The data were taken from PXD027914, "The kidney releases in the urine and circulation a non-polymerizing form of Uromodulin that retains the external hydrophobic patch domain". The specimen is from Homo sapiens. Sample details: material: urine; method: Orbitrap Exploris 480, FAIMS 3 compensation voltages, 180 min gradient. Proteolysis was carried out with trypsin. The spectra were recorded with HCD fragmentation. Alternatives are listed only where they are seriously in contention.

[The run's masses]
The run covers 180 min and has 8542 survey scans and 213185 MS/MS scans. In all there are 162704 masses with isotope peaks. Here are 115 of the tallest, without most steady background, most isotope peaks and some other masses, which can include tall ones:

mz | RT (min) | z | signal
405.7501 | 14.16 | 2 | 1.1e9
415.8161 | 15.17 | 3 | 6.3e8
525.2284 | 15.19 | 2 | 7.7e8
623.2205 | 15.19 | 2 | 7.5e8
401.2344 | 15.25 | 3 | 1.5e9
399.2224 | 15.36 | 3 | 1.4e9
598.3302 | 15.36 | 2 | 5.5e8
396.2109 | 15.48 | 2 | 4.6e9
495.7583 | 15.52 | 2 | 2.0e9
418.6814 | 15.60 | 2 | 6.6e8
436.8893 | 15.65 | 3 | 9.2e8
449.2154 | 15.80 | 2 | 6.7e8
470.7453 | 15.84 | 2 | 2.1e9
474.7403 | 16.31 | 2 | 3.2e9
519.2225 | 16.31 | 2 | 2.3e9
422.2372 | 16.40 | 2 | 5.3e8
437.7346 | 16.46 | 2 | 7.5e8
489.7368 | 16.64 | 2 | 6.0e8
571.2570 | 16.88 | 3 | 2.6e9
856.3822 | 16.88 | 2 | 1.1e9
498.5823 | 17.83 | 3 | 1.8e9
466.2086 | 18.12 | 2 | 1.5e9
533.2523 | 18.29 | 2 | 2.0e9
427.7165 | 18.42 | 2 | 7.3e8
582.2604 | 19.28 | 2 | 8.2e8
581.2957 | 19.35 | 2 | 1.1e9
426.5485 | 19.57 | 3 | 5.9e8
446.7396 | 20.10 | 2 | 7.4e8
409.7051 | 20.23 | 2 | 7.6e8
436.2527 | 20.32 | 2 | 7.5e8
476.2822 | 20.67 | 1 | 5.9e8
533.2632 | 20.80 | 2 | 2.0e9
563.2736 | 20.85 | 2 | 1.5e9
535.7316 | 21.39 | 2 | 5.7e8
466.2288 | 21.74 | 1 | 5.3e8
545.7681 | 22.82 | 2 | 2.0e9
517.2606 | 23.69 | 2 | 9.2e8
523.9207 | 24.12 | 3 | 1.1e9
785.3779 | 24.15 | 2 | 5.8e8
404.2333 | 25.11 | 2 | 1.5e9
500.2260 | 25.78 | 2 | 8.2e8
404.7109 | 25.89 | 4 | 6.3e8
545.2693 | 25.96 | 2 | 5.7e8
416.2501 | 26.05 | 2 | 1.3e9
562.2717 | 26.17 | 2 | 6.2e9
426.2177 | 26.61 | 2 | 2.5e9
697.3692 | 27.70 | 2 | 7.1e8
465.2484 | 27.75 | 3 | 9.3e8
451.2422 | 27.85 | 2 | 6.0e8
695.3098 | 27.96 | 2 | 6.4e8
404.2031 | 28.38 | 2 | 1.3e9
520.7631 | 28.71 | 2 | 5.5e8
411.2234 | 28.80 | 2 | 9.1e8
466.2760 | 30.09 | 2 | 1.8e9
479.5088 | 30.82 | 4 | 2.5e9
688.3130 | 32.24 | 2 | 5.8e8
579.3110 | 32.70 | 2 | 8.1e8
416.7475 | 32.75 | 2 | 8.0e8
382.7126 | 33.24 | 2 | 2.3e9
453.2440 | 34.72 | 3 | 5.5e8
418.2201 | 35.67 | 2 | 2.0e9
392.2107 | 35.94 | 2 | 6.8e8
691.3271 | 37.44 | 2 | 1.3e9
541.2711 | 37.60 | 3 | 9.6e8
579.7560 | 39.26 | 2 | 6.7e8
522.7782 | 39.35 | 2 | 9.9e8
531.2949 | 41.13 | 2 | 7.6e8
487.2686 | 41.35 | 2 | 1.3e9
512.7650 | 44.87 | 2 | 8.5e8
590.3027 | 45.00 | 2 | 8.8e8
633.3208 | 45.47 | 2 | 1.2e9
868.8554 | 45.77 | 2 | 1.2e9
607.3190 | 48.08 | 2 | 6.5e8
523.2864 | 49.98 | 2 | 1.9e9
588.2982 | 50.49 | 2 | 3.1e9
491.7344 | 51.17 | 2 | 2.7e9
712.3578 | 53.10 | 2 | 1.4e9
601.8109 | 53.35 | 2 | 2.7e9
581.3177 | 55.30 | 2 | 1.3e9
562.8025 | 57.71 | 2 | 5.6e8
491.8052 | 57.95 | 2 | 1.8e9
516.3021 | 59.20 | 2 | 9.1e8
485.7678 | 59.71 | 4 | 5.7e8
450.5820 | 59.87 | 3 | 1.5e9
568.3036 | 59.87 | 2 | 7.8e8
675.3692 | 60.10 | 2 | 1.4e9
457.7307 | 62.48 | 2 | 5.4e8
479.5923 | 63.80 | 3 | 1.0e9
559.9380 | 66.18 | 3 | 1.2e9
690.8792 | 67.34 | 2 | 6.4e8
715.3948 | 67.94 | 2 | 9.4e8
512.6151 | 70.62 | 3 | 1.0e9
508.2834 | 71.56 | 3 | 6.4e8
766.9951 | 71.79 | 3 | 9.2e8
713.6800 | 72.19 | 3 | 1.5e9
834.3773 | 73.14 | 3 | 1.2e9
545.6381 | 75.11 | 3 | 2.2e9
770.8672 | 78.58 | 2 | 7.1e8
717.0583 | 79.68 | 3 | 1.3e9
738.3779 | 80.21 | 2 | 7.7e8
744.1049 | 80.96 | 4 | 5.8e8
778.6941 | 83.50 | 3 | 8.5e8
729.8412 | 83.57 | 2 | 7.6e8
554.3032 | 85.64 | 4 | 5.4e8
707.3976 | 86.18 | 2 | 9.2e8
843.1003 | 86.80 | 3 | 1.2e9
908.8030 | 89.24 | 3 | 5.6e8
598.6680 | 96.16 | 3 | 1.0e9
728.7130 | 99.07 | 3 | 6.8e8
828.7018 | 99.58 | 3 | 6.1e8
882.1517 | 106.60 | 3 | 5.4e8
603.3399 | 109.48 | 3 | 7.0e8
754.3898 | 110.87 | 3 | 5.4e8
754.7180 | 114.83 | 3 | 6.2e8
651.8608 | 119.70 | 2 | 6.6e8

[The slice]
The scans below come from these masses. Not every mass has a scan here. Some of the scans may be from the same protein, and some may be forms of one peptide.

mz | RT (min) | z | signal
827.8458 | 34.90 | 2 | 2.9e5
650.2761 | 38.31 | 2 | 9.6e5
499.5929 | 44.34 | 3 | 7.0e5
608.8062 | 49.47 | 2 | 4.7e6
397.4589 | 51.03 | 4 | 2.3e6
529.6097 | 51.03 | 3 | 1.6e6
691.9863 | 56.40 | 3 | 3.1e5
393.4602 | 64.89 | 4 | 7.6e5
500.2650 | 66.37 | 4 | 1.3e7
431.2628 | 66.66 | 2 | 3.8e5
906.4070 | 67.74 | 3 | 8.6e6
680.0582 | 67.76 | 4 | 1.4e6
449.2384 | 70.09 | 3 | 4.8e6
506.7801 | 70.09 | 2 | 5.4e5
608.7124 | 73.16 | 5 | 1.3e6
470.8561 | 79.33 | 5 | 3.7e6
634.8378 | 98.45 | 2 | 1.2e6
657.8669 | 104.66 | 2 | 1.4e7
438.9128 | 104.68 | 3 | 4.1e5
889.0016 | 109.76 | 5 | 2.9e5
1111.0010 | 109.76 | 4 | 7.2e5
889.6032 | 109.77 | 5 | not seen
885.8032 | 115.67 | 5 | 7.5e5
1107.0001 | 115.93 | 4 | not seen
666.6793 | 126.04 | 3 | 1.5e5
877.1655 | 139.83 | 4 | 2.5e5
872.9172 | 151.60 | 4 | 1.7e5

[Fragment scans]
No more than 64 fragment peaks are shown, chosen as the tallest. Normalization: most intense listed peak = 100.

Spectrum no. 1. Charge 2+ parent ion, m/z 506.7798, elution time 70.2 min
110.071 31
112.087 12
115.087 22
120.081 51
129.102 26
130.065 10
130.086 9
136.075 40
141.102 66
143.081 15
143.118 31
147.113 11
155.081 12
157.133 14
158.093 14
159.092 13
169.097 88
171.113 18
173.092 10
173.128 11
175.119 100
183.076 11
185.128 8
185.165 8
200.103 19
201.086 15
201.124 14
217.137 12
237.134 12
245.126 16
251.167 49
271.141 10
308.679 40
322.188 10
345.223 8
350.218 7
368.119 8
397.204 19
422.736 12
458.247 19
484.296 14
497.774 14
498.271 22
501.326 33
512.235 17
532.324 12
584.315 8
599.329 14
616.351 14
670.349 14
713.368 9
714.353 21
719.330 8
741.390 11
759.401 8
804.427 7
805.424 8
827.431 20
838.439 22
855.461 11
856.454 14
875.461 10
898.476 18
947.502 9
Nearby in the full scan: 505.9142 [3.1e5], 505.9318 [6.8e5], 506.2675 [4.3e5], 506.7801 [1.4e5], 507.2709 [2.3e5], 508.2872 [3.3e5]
Best hit: PAIDDGLRR (confidence 0.99)
Source protein: 5'-3' exonuclease PLD3 (PLD3, Q8IV08)
Fragment annotation: 175.119 [y1], 169.097 [b2], 141.102 [a2], 251.167 [y4 2+], 308.679 [y5 2+], 501.326 [y4], 143.118 [internal-GL-CO], 498.271 [precursor-NH3 2+], 838.439 [b8], 714.353 [y6-NH3], 827.431 [y7-NH3], 397.204 [b4], 171.113 [internal-GL], 898.476 [y8-NH3], 512.235 [b5], 616.351 [y5], 599.329 [y5-NH3], 157.133 [internal-AI-CO], 497.774 [precursor-H2O 2+], 484.296 [y4-NH3], 158.093 [y1-NH3], 422.736 [y7 2+], 112.087 [imm. R-NH3], 713.368 [y6-H2O], 185.128 [internal-AI]

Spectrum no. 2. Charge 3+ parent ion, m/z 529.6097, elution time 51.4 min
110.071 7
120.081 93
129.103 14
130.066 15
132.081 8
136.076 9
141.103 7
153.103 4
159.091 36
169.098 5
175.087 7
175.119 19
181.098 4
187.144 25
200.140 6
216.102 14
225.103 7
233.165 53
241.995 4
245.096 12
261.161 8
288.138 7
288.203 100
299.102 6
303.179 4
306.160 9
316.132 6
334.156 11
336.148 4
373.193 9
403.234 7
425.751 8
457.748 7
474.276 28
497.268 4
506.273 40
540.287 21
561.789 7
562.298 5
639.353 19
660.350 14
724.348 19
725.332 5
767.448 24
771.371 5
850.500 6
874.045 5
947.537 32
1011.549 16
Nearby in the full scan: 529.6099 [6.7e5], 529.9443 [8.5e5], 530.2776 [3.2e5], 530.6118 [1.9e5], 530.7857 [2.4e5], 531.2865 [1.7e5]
Best hit: LFWEPM(ox)KVHDIR (confidence 0.99)
Source protein: Glutathione peroxidase 3 (GPX3, P22352) (or a close relative)
Fragment annotation: 288.203 [y2], 120.081 [imm. F], 233.165 [a2], 506.273 [y8 2+], 159.091 [imm. W], 947.537 [y8-CH4SO], 474.276 [y8-CH4SO 2+], 767.448 [y6], 540.287 [y4], 639.353 [y5], 175.119 [y1], 724.348 [internal-PM(ox)KVHD], 1011.549 [y8], 245.096 [internal-PM(ox)], 334.156 [internal-FW], 373.193 [internal-PM(ox)K], 306.160 [internal-FW-CO], 261.161 [b2], 425.751 [y7-CH4SO 2+], 403.234 [y3], 110.071 [imm. H], 457.748 [y7 2+], 561.789 [y9-H2O 2+], 497.268 [y8-H2O 2+]

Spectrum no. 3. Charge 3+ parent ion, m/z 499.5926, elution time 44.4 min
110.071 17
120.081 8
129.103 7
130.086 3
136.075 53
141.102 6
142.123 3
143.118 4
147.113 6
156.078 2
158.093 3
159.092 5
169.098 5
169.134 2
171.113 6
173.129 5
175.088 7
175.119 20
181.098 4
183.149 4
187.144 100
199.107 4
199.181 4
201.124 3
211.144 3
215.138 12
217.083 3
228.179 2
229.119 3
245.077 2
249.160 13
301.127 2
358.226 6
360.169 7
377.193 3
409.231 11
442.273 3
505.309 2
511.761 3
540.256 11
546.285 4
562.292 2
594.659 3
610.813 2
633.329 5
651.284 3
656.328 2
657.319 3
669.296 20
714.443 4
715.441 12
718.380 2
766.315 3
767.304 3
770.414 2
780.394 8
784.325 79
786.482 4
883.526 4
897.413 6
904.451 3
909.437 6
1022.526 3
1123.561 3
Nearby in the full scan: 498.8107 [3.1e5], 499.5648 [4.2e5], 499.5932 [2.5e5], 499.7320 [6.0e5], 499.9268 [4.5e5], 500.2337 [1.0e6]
Best hit: YLPTLEFSHPHR (confidence 0.99)
Source protein: 5'-3' exonuclease PLD3 (PLD3, Q8IV08)
Fragment annotation: 136.075 [imm. Y], 175.119 [y1], 110.071 [imm. H], 249.160 [a2], 409.231 [y3], 780.394 [y6], 120.081 [imm. F], 909.437 [y7], 633.329 [y5], 546.285 [y4], 1022.526 [y8], 511.761 [y8 2+], 1123.561 [y9], 158.093 [y1-NH3], 562.292 [y9 2+], 610.813 [y10 2+]

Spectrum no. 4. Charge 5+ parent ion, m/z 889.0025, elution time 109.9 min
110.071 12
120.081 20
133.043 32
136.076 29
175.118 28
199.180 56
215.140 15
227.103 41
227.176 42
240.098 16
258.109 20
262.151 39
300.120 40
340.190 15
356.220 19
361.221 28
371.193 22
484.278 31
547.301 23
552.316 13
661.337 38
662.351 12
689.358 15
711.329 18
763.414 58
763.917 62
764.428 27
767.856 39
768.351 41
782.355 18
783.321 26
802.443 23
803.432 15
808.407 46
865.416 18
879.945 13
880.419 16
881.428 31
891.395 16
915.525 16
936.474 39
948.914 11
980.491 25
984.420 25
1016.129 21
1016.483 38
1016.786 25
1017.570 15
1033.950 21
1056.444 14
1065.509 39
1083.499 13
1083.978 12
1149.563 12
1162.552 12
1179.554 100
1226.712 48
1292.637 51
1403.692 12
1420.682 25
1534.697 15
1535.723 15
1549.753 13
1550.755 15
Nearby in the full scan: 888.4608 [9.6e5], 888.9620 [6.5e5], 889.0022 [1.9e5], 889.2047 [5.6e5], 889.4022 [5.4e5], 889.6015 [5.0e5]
Best hit: ISC(cam)QFM(ox)LC(cam)PELPPNC(cam)IEAVVVADSC(cam)PQC(cam)GQVGC(cam)VHAGHK (confidence 0.90)
Source protein: Fibulin-2 (FBLN2, P98095)
Fragment annotation: 808.407 [y7], 768.351 [y14 2+ iso1], 767.856 [y14 2+], 133.043 [imm. C(cam)], 783.321 [b6], 984.420 [y18 2+], 1016.129 [y28 3+], 1033.950 [y19 2+], 120.081 [imm. F], 865.416 [y8], 891.395 [y16 2+], 1534.697 [y14], 1056.444 [b8], 1083.499 [y20 2+], 110.071 [imm. H], 1149.563 [y11], 948.914 [y17 2+]

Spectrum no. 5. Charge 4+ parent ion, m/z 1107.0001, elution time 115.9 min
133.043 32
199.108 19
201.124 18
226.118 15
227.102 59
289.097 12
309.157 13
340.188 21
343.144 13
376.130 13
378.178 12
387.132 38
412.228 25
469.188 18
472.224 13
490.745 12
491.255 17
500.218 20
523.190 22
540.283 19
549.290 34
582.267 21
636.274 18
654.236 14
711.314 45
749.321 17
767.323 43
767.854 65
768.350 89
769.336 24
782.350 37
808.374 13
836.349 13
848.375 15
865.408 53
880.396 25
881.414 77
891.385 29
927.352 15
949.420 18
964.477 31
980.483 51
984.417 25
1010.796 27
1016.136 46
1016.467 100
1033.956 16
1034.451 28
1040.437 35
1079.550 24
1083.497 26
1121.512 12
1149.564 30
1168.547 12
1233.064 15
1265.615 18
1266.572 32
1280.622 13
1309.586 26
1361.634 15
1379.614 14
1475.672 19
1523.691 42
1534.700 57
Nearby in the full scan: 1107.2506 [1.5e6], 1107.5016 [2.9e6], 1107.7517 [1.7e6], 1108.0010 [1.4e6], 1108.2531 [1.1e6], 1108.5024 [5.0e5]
Relative to scan 4, this peptide measures about 16.00 Da lighter. Recurring here: that scan's y11, y14, y14 2+, y16 2+, y18 2+, y19 2+, y20 2+ and y28 3+. Shifted by that mass: that scan's b6 to 767.323, b8 to 1040.437.
Best hit: ISC(cam)QFMLC(cam)PELPPNC(cam)IEAVVVADSC(cam)PQC(cam)GQVGC(cam)VHAGHK (confidence 0.99)
Source protein: Fibulin-2 (FBLN2, P98095)
Fragment annotation: 1016.467 [y28 3+ iso1], 768.350 [y14 2+ iso1], 767.854 [y14 2+], 227.102 [internal-PE], 1534.700 [y14], 865.408 [y8], 1016.136 [y28 3+], 711.314 [internal-PPNC(cam)IE], 767.323 [b6], 1523.691 [y28 2+], 387.132 [internal-C(cam)PE], 1040.437 [b8], 549.290 [y5], 133.043 [imm. C(cam)], 964.477 [y9], 1149.564 [y11], 891.385 [y16 2+], 1034.451 [y19 2+ iso1], 1083.497 [y20 2+], 1309.586 [y12], 984.417 [y18 2+], 880.396 [b7], 412.228 [y4], 340.188 [internal-PEL], 582.267 [internal-PPNC(cam)I], 500.218 [internal-LC(cam)PE], 199.108 [internal-PE-CO], 1475.672 [precursor 3+], 636.274 [b5], 469.188 [internal-PPNC(cam)], 201.124 [b2], 749.321 [b6-H2O], 1033.956 [y19 2+], 848.375 [y8-NH3], 226.118 [internal-PQ], 1233.064 [y23 2+], 1379.614 [b11], 376.130 [internal-SC(cam)Q], 309.157 [internal-PPN], 343.144 [b3-H2O], 289.097 [internal-C(cam)Q], 1168.547 [y22 2+]

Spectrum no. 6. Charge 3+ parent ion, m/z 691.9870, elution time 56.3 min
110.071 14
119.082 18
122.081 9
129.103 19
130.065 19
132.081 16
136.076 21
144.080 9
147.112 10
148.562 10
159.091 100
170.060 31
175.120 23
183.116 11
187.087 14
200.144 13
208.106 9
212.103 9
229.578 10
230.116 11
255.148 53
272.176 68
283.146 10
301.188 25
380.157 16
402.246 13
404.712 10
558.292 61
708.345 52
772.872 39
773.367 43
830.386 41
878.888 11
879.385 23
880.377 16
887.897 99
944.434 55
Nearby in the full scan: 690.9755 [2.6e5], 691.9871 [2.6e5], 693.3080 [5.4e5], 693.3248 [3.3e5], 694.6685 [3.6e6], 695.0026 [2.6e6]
Best hit: WLDDEGQDGLREEEVQR (confidence 0.99)
Source protein: Carbohydrate sulfotransferase 3 (CHST3, Q7LGC8)
Fragment annotation: 159.091 [imm. W], 887.897 [y15 2+], 272.176 [a2], 558.292 [y9 2+], 944.434 [y16 2+], 708.345 [y12 2+], 773.367 [y13 2+ iso1], 830.386 [y14 2+], 772.872 [y13 2+], 175.120 [y1], 879.385 [y15-NH3 2+], 402.246 [y3], 878.888 [y15-H2O 2+]

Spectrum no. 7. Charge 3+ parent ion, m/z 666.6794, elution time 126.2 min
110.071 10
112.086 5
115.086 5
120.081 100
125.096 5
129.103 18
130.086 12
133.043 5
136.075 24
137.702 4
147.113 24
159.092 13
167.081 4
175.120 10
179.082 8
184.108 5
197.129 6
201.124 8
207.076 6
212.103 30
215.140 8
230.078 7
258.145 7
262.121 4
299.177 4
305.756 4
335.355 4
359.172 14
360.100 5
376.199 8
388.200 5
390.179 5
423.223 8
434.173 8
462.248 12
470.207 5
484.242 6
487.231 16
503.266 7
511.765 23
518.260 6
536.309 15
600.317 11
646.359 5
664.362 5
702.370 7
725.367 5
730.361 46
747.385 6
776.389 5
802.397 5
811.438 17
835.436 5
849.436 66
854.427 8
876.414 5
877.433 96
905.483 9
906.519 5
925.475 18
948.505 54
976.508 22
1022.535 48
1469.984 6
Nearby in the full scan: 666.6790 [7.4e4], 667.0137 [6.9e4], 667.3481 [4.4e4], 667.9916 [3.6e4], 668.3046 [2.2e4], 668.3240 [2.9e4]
Best hit: (carb)-YVRPGGGFVPNFQLFEK (confidence 0.85)
Source protein: Glutathione peroxidase 3 (GPX3, P22352)
Fragment annotation: 120.081 [imm. F], 877.433 [b8], 849.436 [a8], 948.505 [a9], 1022.535 [y8], 730.361 [b7], 212.103 [internal-PN], 147.113 [y1], 136.075 [imm. Y], 511.765 [y8 2+], 976.508 [b9], 925.475 [y7], 129.103 [y1-H2O], 811.438 [y6], 487.231 [internal-PNFQ], 536.309 [y4], 359.172 [internal-PNF], 462.248 [b3], 130.086 [y1-NH3], 600.317 [internal-PNFQL], 423.223 [y3], 179.082 [a1], 702.370 [a7], 258.145 [y2-H2O], 197.129 [internal-VP], 518.260 [internal-QLFE], 747.385 [internal-PNFQLF], 207.076 [b1], 390.179 [internal-NFQ], 664.362 [y5], 112.086 [imm. R-NH3], 184.108 [internal-PN-CO], 646.359 [y5-H2O]

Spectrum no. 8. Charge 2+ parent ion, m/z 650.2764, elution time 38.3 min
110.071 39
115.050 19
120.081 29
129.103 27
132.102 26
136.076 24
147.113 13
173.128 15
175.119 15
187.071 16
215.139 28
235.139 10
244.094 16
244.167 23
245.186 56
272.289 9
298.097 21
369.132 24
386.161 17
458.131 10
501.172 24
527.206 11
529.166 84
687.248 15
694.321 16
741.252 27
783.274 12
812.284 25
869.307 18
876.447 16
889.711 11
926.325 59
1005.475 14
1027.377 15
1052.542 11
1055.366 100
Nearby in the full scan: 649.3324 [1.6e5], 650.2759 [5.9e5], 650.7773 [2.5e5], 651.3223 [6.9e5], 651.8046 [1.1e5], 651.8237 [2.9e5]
Best hit: AC(cam)HC(cam)PDAGGELI (confidence 0.99)
Source protein: Fibulin-2 (FBLN2, P98095)
Fragment annotation: 1055.366 [b10], 529.166 [b4], 926.325 [b9], 245.186 [y2], 110.071 [imm. H], 741.252 [b6], 132.102 [y1], 812.284 [b7], 501.172 [a4], 369.132 [b3], 298.097 [internal-C(cam)H], 115.050 [internal-GG], 869.307 [b8], 244.094 [internal-DAG], 187.071 [internal-DA], 1027.377 [a10], 458.131 [internal-C(cam)HC(cam)]

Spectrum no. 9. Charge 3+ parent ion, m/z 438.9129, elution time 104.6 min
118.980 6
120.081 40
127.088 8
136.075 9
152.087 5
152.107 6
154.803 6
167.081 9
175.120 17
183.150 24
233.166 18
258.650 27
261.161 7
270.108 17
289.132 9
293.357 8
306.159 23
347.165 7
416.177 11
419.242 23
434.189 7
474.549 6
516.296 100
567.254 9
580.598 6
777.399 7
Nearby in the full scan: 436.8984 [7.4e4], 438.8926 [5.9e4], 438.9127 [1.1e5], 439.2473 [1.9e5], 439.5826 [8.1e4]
Best hit: FLVGPDGIPIMR (confidence 0.90)
Source protein: Glutathione peroxidase 3 (GPX3, P22352)
Fragment annotation: 516.296 [y4], 120.081 [imm. F], 258.650 [y4 2+], 419.242 [y3], 306.159 [y2], 233.166 [a2], 270.108 [internal-GPD], 175.120 [y1], 289.132 [y2-NH3], 261.161 [b2]

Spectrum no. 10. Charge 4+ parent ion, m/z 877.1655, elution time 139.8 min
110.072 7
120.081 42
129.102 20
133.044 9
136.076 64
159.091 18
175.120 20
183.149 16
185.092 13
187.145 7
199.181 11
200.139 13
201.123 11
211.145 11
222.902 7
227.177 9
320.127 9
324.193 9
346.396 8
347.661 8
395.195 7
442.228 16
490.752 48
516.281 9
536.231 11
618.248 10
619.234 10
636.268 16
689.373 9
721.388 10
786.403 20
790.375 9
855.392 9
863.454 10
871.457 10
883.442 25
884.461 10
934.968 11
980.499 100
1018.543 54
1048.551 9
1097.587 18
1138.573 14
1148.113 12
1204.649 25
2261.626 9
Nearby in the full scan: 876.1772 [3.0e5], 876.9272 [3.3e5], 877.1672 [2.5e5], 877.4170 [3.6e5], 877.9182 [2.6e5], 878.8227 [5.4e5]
Best hit: YNQETPM(ox)EIC(cam)LN(deam)GTPALAYLASAPPPLC(cam)PSGR (confidence 0.60)
Source protein: 5'-3' exonuclease PLD3 (PLD3, Q8IV08), if the peptide is right
Fragment annotation: 980.499 [y9], 136.076 [imm. Y], 490.752 [y9 2+], 883.442 [y8], 786.403 [y7], 175.120 [y1], 636.268 [b5], 442.228 [y8 2+], 183.149 [internal-PL-CO], 1138.573 [y11], 185.092 [internal-PS], 211.145 [internal-PL], 618.248 [b5-H2O], 619.234 [b5-NH3], 133.044 [imm. C(cam)], 516.281 [internal-PALAY]

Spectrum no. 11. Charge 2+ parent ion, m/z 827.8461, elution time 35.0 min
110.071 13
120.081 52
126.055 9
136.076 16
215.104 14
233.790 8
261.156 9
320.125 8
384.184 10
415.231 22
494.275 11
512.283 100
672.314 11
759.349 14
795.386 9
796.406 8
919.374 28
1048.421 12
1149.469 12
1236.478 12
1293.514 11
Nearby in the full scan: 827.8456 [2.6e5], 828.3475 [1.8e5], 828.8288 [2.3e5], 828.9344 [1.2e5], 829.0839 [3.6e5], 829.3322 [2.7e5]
Best hit: VDFGSTEC(cam)SC(cam)PPGGGK (confidence 0.99)
Source protein: Fibulin-2 (FBLN2, P98095)
Fragment annotation: 512.283 [y6], 120.081 [imm. F], 919.374 [y9], 415.231 [y5], 759.349 [y8], 215.104 [b2], 1149.469 [y11], 1048.421 [y10], 672.314 [y7], 1293.514 [y13], 261.156 [y3], 320.125 [internal-DFG]

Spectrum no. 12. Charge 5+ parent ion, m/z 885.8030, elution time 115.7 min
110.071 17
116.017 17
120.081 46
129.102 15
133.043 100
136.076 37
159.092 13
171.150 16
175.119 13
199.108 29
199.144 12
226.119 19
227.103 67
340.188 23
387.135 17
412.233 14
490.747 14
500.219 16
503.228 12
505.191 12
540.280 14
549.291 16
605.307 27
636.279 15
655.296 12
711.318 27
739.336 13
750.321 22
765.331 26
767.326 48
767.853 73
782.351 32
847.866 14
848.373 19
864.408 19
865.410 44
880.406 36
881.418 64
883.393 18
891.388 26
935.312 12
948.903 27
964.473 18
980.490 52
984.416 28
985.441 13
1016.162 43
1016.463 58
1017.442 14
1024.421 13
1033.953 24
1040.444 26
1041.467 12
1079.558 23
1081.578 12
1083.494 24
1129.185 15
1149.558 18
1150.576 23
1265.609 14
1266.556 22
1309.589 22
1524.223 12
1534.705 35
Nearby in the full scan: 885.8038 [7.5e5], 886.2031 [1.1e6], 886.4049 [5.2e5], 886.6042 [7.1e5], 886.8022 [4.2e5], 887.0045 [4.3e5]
The same neutral mass as scan 5, at another charge and at about the same time. Shared peaks include scan 5's y11, y12, y14, y14 2+, y16 2+, y18 2+, y19 2+ and y20 2+.
Best hit: ISC(cam)QFMLC(cam)PELPPNC(cam)IEAVVVADSC(cam)PQC(cam)GQVGC(cam)VHAGHK (confidence 0.90)
Source protein: Fibulin-2 (FBLN2, P98095)
Fragment annotation: 133.043 [imm. C(cam)], 767.853 [y14 2+], 767.326 [b6], 120.081 [imm. F], 865.410 [y8], 880.406 [b7], 1534.705 [y14], 984.416 [y18 2+], 948.903 [y17 2+], 711.318 [internal-PPNC(cam)IE], 891.388 [y16 2+], 1040.444 [b8], 1083.494 [y20 2+], 1033.953 [y19 2+], 340.188 [internal-PEL], 1309.589 [y12], 1266.556 [b10], 848.373 [y8-NH3], 1149.558 [y11], 964.473 [y9], 387.135 [internal-C(cam)PE], 110.071 [imm. H], 500.219 [internal-LC(cam)PE], 549.291 [y5], 129.102 [y1-H2O], 1129.185 [y31 3+], 636.279 [b5], 412.233 [y4], 847.866 [y15 2+], 655.296 [y12 2+]

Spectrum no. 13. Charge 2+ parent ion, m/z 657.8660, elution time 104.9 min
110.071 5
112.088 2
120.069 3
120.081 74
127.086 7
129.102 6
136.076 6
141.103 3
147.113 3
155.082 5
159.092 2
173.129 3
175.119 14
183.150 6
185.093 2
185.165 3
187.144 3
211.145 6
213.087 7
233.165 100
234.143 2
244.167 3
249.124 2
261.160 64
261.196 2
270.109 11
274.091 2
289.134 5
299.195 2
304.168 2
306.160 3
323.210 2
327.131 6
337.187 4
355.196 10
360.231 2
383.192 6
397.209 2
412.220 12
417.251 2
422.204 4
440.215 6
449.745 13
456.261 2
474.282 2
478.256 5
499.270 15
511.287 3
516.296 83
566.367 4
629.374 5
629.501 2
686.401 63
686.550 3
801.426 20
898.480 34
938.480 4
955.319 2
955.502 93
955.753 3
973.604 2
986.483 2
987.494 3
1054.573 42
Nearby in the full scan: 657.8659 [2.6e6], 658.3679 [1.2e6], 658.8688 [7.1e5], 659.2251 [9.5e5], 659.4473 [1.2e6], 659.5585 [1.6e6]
Same neutral mass as scan 9, in a different charge state and at about the same time. Shared peaks include scan 9's b2, y1, y2 and y4.
Best hit: FLVGPDGIPIMR (confidence 0.99)
Source protein: Glutathione peroxidase 3 (GPX3, P22352)
Fragment annotation: 233.165 [a2], 955.502 [y9], 516.296 [y4], 120.081 [imm. F], 261.160 [b2], 686.401 [y6], 1054.573 [y10], 898.480 [y8], 801.426 [y7], 499.270 [y4-NH3], 175.119 [y1], 449.745 [y8 2+], 270.109 [internal-GPD], 127.086 [internal-GP-CO], 213.087 [internal-PD], 327.131 [internal-GPDG], 211.145 [internal-IP], 383.192 [internal-PDGI], 183.150 [internal-IP-CO], 155.082 [internal-GP], 629.374 [y5], 478.256 [y9 2+], 289.134 [y2-NH3], 938.480 [y9-NH3], 306.160 [y2], 360.231 [b3], 417.251 [b4], 185.093 [internal-PD-CO], 112.088 [imm. R-NH3]

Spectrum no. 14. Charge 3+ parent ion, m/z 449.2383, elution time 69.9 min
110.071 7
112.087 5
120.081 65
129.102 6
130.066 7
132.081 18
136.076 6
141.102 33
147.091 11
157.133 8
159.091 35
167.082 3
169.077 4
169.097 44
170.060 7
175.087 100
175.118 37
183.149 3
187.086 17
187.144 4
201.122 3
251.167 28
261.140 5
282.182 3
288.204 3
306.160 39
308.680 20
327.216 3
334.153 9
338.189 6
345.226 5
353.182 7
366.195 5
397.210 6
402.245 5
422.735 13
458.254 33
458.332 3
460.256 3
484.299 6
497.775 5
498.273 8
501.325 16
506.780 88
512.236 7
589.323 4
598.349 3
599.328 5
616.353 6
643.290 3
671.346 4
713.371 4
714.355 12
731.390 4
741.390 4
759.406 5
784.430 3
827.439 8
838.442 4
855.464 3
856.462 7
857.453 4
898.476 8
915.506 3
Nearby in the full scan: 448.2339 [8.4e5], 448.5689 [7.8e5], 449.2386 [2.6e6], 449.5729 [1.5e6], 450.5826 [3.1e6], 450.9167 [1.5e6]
Relative to scan 1, this peptide measures about 333.15 Da heavier. The two peak together, so the shorter may have broken off the longer in the ion source. Shared peaks include scan 1's y1, y4, y4 2+, y5, y5 2+ and y7 2+.
Best hit: FWPAIDDGLRR (confidence 0.99)
Source protein: 5'-3' exonuclease PLD3 (PLD3, Q8IV08)
Fragment annotation: 506.780 [y9 2+], 120.081 [imm. F], 169.097 [internal-PA], 306.160 [a2], 175.118 [y1], 159.091 [imm. W], 458.254 [y8 2+], 141.102 [internal-PA-CO], 251.167 [y4 2+], 308.680 [y5 2+], 501.325 [y4], 422.735 [y7 2+], 714.355 [y6-NH3], 334.153 [b2], 498.273 [y9-NH3 2+], 898.476 [y8-NH3], 827.439 [y7-NH3], 512.236 [internal-PAIDD], 484.299 [y4-NH3], 397.210 [internal-PAID], 616.353 [y5], 338.189 [y9 3+], 599.328 [y5-NH3], 497.775 [y9-H2O 2+], 112.087 [imm. R-NH3], 366.195 [y6 2+], 731.390 [y6], 713.371 [y6-H2O], 282.182 [internal-PAI], 915.506 [y8], 598.349 [y5-H2O], 327.216 [internal-GLR]

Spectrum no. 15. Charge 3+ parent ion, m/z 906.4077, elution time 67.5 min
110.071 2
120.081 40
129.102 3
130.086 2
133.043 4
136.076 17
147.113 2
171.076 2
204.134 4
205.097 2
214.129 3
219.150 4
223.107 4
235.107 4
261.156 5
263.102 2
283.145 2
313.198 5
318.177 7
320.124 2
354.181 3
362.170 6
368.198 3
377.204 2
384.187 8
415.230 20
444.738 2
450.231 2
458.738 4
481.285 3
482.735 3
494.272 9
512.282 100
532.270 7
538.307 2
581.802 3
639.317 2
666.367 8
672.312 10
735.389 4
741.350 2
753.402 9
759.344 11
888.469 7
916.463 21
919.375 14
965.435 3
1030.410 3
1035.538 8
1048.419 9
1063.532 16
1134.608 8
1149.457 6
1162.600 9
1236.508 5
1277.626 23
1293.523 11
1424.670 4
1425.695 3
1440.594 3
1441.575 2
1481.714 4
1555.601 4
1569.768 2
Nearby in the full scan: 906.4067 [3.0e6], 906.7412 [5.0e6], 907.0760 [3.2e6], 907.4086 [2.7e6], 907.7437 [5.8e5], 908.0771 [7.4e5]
Against scan 11, the neutral mass is about 1062.52 Da heavier. Recurring here: that scan's y5, y6, y7, y8, y9, y10, y11 and y13. Shifted by that mass: scan 11's b2 to 1277.626 (b12 here).
Best hit: GRVPAGQSYFVDFGSTEC(cam)SC(cam)PPGGGK (confidence 0.99)
Source protein: Fibulin-2 (FBLN2, P98095)
Fragment annotation: 512.282 [y6], 120.081 [imm. F], 1277.626 [b12], 916.463 [b9], 415.230 [y5], 136.076 [imm. Y], 1063.532 [b10], 919.375 [y9], 759.344 [y8], 1293.523 [y13], 672.312 [y7], 753.402 [b8], 1162.600 [b11], 1048.419 [y10], 666.367 [b7], 1134.608 [a11], 1035.538 [a10], 532.270 [b10 2+], 888.469 [a9], 318.177 [y4], 1149.457 [y11], 362.170 [internal-FVD], 1236.508 [y12], 313.198 [b3], 261.156 [y3], 735.389 [b8-H2O], 1481.714 [b14], 235.107 [internal-DF-CO], 458.738 [b9 2+], 1555.601 [y15], 204.134 [y2], 133.043 [imm. C(cam)], 368.198 [b8-H2O 2+], 129.102 [y1-H2O], 1440.594 [y14], 214.129 [b2], 481.285 [b5], 1030.410 [y10-H2O], 581.802 [b11 2+], 147.113 [y1], 377.204 [b8 2+], 205.097 [internal-FG], 263.102 [internal-DF], 639.317 [b12 2+], 538.307 [b6], 130.086 [y1-NH3], 320.124 [internal-DFG]

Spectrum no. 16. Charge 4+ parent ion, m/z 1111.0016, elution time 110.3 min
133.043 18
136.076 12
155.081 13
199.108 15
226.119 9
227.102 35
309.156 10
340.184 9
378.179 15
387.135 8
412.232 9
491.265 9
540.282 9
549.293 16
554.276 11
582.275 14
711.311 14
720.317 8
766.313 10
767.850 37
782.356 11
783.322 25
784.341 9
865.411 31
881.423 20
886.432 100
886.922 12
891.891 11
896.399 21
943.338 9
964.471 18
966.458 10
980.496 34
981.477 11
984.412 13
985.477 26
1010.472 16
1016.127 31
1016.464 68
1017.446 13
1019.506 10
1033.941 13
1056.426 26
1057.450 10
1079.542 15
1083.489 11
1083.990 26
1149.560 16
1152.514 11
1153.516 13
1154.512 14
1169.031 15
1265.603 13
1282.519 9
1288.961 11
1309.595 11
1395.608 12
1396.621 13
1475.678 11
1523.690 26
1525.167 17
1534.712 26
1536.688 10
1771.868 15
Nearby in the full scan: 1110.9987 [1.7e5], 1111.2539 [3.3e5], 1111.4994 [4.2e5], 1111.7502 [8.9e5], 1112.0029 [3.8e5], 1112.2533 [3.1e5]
Same neutral mass as scan 4, in a different charge state and at about the same time. Recurring here: scan 4's y8, y11, y14, y14 2+, y18 2+, y19 2+, y20 2+ and y28 3+.
Best hit: ISC(cam)QFM(ox)LC(cam)PELPPNC(cam)IEAVVVADSC(cam)PQC(cam)GQVGC(cam)VHAGHK (confidence 0.90)
Source protein: Fibulin-2 (FBLN2, P98095)
Fragment annotation: 1016.464 [y28 3+ iso1], 767.850 [y14 2+], 1016.127 [y28 3+], 865.411 [y8], 1083.990 [y20 2+ iso1], 1056.426 [b8], 1534.712 [y14], 1523.690 [y28 2+], 783.322 [b6], 896.399 [b7], 133.043 [imm. C(cam)], 964.471 [y9], 549.293 [y5], 1149.560 [y11], 711.311 [internal-PPNC(cam)IE], 1396.621 [b11 iso1], 984.412 [y18 2+], 1033.941 [y19 2+], 1395.608 [b11], 1309.595 [y12], 1083.489 [y20 2+], 309.156 [internal-PPN], 340.184 [internal-PEL], 412.232 [y4], 1282.519 [b10], 387.135 [internal-C(cam)PE]

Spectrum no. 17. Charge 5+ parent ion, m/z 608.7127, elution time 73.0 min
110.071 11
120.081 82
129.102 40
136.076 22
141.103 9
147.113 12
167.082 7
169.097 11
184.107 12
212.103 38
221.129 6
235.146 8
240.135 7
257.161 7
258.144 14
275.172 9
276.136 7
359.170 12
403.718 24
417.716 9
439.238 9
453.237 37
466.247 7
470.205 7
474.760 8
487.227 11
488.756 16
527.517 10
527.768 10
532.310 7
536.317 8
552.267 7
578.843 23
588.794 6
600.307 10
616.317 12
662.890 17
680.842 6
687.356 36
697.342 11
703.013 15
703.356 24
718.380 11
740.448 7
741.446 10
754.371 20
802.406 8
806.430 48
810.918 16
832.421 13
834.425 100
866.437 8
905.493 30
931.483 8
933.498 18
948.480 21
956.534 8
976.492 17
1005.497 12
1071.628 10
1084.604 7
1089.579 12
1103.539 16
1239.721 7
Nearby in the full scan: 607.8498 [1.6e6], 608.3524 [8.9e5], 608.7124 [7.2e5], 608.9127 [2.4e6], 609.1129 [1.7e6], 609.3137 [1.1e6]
Best hit: YVRPGGGFVPNFQLFEKGDVNGEKEQK (confidence 0.99)
Source protein: Glutathione peroxidase 3 (GPX3, P22352)
Fragment annotation: 834.425 [b8], 120.081 [imm. F], 806.430 [a8], 129.102 [y1-H2O], 212.103 [internal-PN], 687.356 [b7], 905.493 [a9], 136.076 [imm. Y], 948.480 [y16 2+], 754.371 [y13 2+], 933.498 [b9], 810.918 [y14 2+], 1103.539 [y10], 703.013 [y18 3+], 258.144 [y2-NH3], 832.421 [y7], 1005.497 [y17 2+], 359.170 [internal-PNF], 147.113 [y1], 184.107 [internal-PN-CO], 616.317 [y11 2+], 487.227 [internal-PNFQ], 718.380 [y6], 275.172 [y2], 417.716 [b8 2+], 802.406 [y14-NH3 2+], 235.146 [a2], 931.483 [y8], 866.437 [y15-NH3 2+], 532.310 [y4], 466.247 [y8 2+], 276.136 [internal-FQ], 552.267 [y10 2+], 257.161 [y2-H2O], 680.842 [y12 2+]

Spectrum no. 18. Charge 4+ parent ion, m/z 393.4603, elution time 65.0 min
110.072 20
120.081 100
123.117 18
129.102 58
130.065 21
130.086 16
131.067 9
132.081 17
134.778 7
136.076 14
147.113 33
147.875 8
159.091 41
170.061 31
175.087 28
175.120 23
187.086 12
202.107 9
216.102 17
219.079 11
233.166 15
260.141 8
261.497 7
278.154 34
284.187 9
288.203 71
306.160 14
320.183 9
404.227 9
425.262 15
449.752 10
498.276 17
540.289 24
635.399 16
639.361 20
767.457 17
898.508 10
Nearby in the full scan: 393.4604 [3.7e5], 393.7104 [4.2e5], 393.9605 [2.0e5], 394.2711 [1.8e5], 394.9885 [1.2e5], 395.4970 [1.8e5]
Against scan 2, this peptide measures about 16.00 Da lighter. Shared peaks include scan 2's y1, y2, y4, y5 and y6. Shifted by that mass, divided by the ion's charge: scan 2's y7 2+ to 449.752, y8 2+ to 498.276.
Best hit: LFWEPMKVHDIR (confidence 0.99)
Source protein: Glutathione peroxidase 3 (GPX3, P22352) (or a close relative)
Fragment annotation: 120.081 [imm. F], 288.203 [y2], 159.091 [imm. W], 540.289 [y4], 175.120 [y1], 110.072 [imm. H], 639.361 [y5], 498.276 [y8 2+], 767.457 [y6], 233.166 [a2], 898.508 [y7], 449.752 [y7 2+], 320.183 [y5 2+], 260.141 [internal-MK]

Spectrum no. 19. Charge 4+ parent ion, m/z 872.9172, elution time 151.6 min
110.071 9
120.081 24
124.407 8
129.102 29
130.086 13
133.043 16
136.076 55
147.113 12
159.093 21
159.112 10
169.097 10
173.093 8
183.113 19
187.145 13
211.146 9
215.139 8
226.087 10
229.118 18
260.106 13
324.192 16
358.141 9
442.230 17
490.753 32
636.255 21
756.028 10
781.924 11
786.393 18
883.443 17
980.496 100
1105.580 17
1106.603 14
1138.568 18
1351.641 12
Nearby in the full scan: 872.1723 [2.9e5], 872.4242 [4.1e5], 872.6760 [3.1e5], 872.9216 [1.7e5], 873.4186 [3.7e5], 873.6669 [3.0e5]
Best hit: YNQETPMEIC(cam)LNGTPALAYLASAPPPLC(cam)PSGR (confidence 0.60)
Source protein: 5'-3' exonuclease PLD3 (PLD3, Q8IV08), if the peptide is right
Fragment annotation: 980.496 [y9], 136.076 [imm. Y], 490.753 [y9 2+], 636.255 [b5], 1138.568 [y11], 786.393 [y7], 883.443 [y8], 442.230 [y8 2+], 133.043 [imm. C(cam)], 260.106 [b2-H2O], 169.097 [internal-PA], 211.146 [internal-PL], 358.141 [internal-PME]

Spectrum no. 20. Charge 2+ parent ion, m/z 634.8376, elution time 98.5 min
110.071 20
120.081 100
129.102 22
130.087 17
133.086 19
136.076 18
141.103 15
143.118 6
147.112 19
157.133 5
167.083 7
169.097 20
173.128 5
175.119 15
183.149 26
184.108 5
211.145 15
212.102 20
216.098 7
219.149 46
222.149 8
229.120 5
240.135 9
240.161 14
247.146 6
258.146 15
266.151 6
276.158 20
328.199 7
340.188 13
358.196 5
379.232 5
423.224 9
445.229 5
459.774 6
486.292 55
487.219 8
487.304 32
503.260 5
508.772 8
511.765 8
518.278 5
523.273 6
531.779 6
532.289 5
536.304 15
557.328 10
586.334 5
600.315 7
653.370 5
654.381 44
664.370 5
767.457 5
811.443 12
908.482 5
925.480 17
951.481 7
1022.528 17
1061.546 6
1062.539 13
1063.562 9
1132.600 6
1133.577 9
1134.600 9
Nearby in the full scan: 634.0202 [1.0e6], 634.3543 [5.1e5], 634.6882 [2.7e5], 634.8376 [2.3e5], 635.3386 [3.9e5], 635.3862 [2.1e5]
Relative to scan 7, the neutral mass is about 729.36 Da lighter. The peaks in common include that scan's y1, y3, y4, y5, y6, y7, y8 and y8 2+. Moved by the same mass: scan 7's b9 to 247.146 (b2 here).
Best hit: FVPNFQLFEK (confidence 0.99)
Source protein: Glutathione peroxidase 3 (GPX3, P22352)
Fragment annotation: 120.081 [imm. F], 219.149 [a2], 129.102 [y1-H2O], 276.158 [y2], 147.112 [y1], 925.480 [y7], 1022.528 [y8], 130.087 [y1-NH3], 258.146 [y2-H2O], 536.304 [y4], 811.443 [y6], 423.224 [y3], 511.765 [y8 2+], 600.315 [internal-PNFQL], 247.146 [b2], 503.260 [y8-NH3 2+], 664.370 [y5]

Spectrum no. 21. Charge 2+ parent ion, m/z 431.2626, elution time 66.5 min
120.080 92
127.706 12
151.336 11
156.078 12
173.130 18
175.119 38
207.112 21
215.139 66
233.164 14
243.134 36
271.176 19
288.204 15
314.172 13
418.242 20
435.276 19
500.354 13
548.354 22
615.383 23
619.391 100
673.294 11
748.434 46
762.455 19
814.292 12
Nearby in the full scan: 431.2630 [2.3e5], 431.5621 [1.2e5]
Best hit: LEAIFLR (confidence 0.99)
Source protein: 5'-3' exonuclease PLD3 (PLD3, Q8IV08)
Fragment annotation: 619.391 [y5], 120.080 [imm. F], 215.139 [a2], 748.434 [y6], 175.119 [y1], 243.134 [b2], 548.354 [y4], 418.242 [y3-NH3], 271.176 [y2-NH3], 435.276 [y3], 288.204 [y2], 314.172 [b3]

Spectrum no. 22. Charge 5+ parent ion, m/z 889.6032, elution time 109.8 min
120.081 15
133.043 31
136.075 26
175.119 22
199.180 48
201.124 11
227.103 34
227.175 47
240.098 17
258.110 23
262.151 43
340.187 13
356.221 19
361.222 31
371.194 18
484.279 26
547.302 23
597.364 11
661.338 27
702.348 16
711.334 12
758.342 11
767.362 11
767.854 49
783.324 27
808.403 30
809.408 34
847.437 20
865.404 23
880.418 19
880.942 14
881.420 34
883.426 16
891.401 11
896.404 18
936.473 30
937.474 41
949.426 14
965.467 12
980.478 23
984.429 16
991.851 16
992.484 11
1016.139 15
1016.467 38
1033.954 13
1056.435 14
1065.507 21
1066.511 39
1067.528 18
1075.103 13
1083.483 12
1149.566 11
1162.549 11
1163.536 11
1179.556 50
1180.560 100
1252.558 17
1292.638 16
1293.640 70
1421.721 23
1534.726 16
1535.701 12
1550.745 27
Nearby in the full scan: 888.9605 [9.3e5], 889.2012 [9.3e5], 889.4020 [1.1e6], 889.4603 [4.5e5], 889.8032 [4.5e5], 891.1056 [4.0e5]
Best hit: ISC(cam)QFM(ox)LC(cam)PELPPNC(cam)IEAVVVADSC(cam)PQC(cam)GQVGC(cam)VHAGHK selected as M+3 (confidence 0.90)
Source protein: Fibulin-2 (FBLN2, P98095)
Fragment annotation: 767.854 [y14 2+], 1016.467 [y28 3+ iso1], 809.408 [y7 iso1], 133.043 [imm. C(cam)], 808.403 [y7], 783.324 [b6], 865.404 [y8], 896.404 [b7], 984.429 [y18 2+], 1534.726 [y14], 120.081 [imm. F], 1016.139 [y28 3+], 1056.435 [b8], 1033.954 [y19 2+], 1083.483 [y20 2+], 201.124 [b2], 1149.566 [y11], 891.401 [y16 2+]

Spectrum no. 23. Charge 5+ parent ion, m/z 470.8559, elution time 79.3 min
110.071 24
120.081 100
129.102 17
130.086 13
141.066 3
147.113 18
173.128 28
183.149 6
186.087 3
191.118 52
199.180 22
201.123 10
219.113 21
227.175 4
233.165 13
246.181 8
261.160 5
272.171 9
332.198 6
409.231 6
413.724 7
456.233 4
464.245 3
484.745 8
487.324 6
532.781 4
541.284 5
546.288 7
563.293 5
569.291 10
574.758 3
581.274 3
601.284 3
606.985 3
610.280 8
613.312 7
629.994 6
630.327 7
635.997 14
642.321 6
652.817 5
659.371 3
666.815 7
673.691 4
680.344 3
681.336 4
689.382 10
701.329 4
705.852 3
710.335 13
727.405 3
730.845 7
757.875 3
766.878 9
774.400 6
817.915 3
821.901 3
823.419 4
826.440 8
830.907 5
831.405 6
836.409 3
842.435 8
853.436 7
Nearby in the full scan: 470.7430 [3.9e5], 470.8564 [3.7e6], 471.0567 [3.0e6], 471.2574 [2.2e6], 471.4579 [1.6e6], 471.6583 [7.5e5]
Best hit: AFLLSLAALRDN(deam)HTHSDIQVK (confidence 0.90)
Source protein: 5'-3' exonuclease PLD3 (PLD3, Q8IV08)
Fragment annotation: 120.081 [imm. F], 191.118 [a2], 173.128 [internal-LS-CO], 110.071 [imm. H], 199.180 [internal-LL-CO], 219.113 [b2], 147.113 [y1], 129.102 [y1-H2O], 635.997 [y17 3+], 130.086 [y1-NH3], 233.165 [internal-FL-CO], 201.123 [internal-LS], 689.382 [y6], 569.291 [y15 3+], 246.181 [y2], 826.440 [y7], 413.724 [y7 2+], 853.436 [y15 2+], 487.324 [y4], 332.198 [b3], 261.160 [internal-FL], 532.781 [y9 2+], 227.175 [internal-LL], 673.691 [y18 3+], 464.245 [y8 2+], 606.985 [y16 3+], 817.915 [y14 2+]

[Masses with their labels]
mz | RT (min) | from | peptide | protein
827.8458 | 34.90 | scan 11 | VDFGSTEC(cam)SC(cam)PPGGGK | FBLN2
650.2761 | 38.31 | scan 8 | AC(cam)HC(cam)PDAGGELI | FBLN2
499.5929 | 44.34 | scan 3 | YLPTLEFSHPHR | PLD3
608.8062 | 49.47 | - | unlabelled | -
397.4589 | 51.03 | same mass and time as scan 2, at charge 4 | LFWEPM(ox)KVHDIR | GPX3 (or a close relative)
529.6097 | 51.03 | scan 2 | LFWEPM(ox)KVHDIR | GPX3 (or a close relative)
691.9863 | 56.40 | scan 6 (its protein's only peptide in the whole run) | WLDDEGQDGLREEEVQR | CHST3 (rests on one peptide)
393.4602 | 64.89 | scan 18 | LFWEPMKVHDIR | GPX3 (or a close relative)
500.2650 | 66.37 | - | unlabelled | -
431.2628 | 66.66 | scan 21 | LEAIFLR | PLD3
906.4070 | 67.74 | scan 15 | GRVPAGQSYFVDFGSTEC(cam)SC(cam)PPGGGK | FBLN2
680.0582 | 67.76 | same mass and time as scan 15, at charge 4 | GRVPAGQSYFVDFGSTEC(cam)SC(cam)PPGGGK | FBLN2
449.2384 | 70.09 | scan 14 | FWPAIDDGLRR | PLD3
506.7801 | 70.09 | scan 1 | PAIDDGLRR | PLD3
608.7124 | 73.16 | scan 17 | YVRPGGGFVPNFQLFEKGDVNGEKEQK | GPX3
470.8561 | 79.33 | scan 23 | AFLLSLAALRDN(deam)HTHSDIQVK | PLD3
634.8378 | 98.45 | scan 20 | FVPNFQLFEK | GPX3
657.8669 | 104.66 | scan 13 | FLVGPDGIPIMR | GPX3
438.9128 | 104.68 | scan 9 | FLVGPDGIPIMR | GPX3
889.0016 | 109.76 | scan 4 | ISC(cam)QFM(ox)LC(cam)PELPPNC(cam)IEAVVVADSC(cam)PQC(cam)GQVGC(cam)VHAGHK | FBLN2
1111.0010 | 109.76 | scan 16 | ISC(cam)QFM(ox)LC(cam)PELPPNC(cam)IEAVVVADSC(cam)PQC(cam)GQVGC(cam)VHAGHK | FBLN2
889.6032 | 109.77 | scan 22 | ISC(cam)QFM(ox)LC(cam)PELPPNC(cam)IEAVVVADSC(cam)PQC(cam)GQVGC(cam)VHAGHK selected as M+3 | FBLN2
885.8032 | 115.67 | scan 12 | ISC(cam)QFMLC(cam)PELPPNC(cam)IEAVVVADSC(cam)PQC(cam)GQVGC(cam)VHAGHK | FBLN2
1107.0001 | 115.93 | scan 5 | ISC(cam)QFMLC(cam)PELPPNC(cam)IEAVVVADSC(cam)PQC(cam)GQVGC(cam)VHAGHK | FBLN2
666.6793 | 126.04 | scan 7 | (carb)-YVRPGGGFVPNFQLFEK | GPX3
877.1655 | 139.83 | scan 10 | YNQETPM(ox)EIC(cam)LN(deam)GTPALAYLASAPPPLC(cam)PSGR (uncertain) | PLD3, if the peptide is right
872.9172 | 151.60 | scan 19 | YNQETPMEIC(cam)LNGTPALAYLASAPPPLC(cam)PSGR (uncertain) | PLD3, if the peptide is right

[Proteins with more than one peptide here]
- Scans 1, 3, 14, 21 and 23: 5 peptides of 5'-3' exonuclease PLD3 (PLD3, Q8IV08). These scans cover residues 329-351, 376-396 and 460-466 of its 490 residues. Scans 10 and 19 may belong here too.
- Scans 2, 7, 9, 13, 17, 18 and 20: 5 peptides of Glutathione peroxidase 3 (GPX3, P22352). These scans cover residues 121-147, 169-180 and 186-197 of its 226 residues. 1 of the peptides could also come from a close relative.
- Scans 4, 5, 8, 11, 12, 15, 16 and 22: 4 peptides of Fibulin-2 (FBLN2, P98095). These scans cover residues 81-145 and 159-170 of its 1184 residues.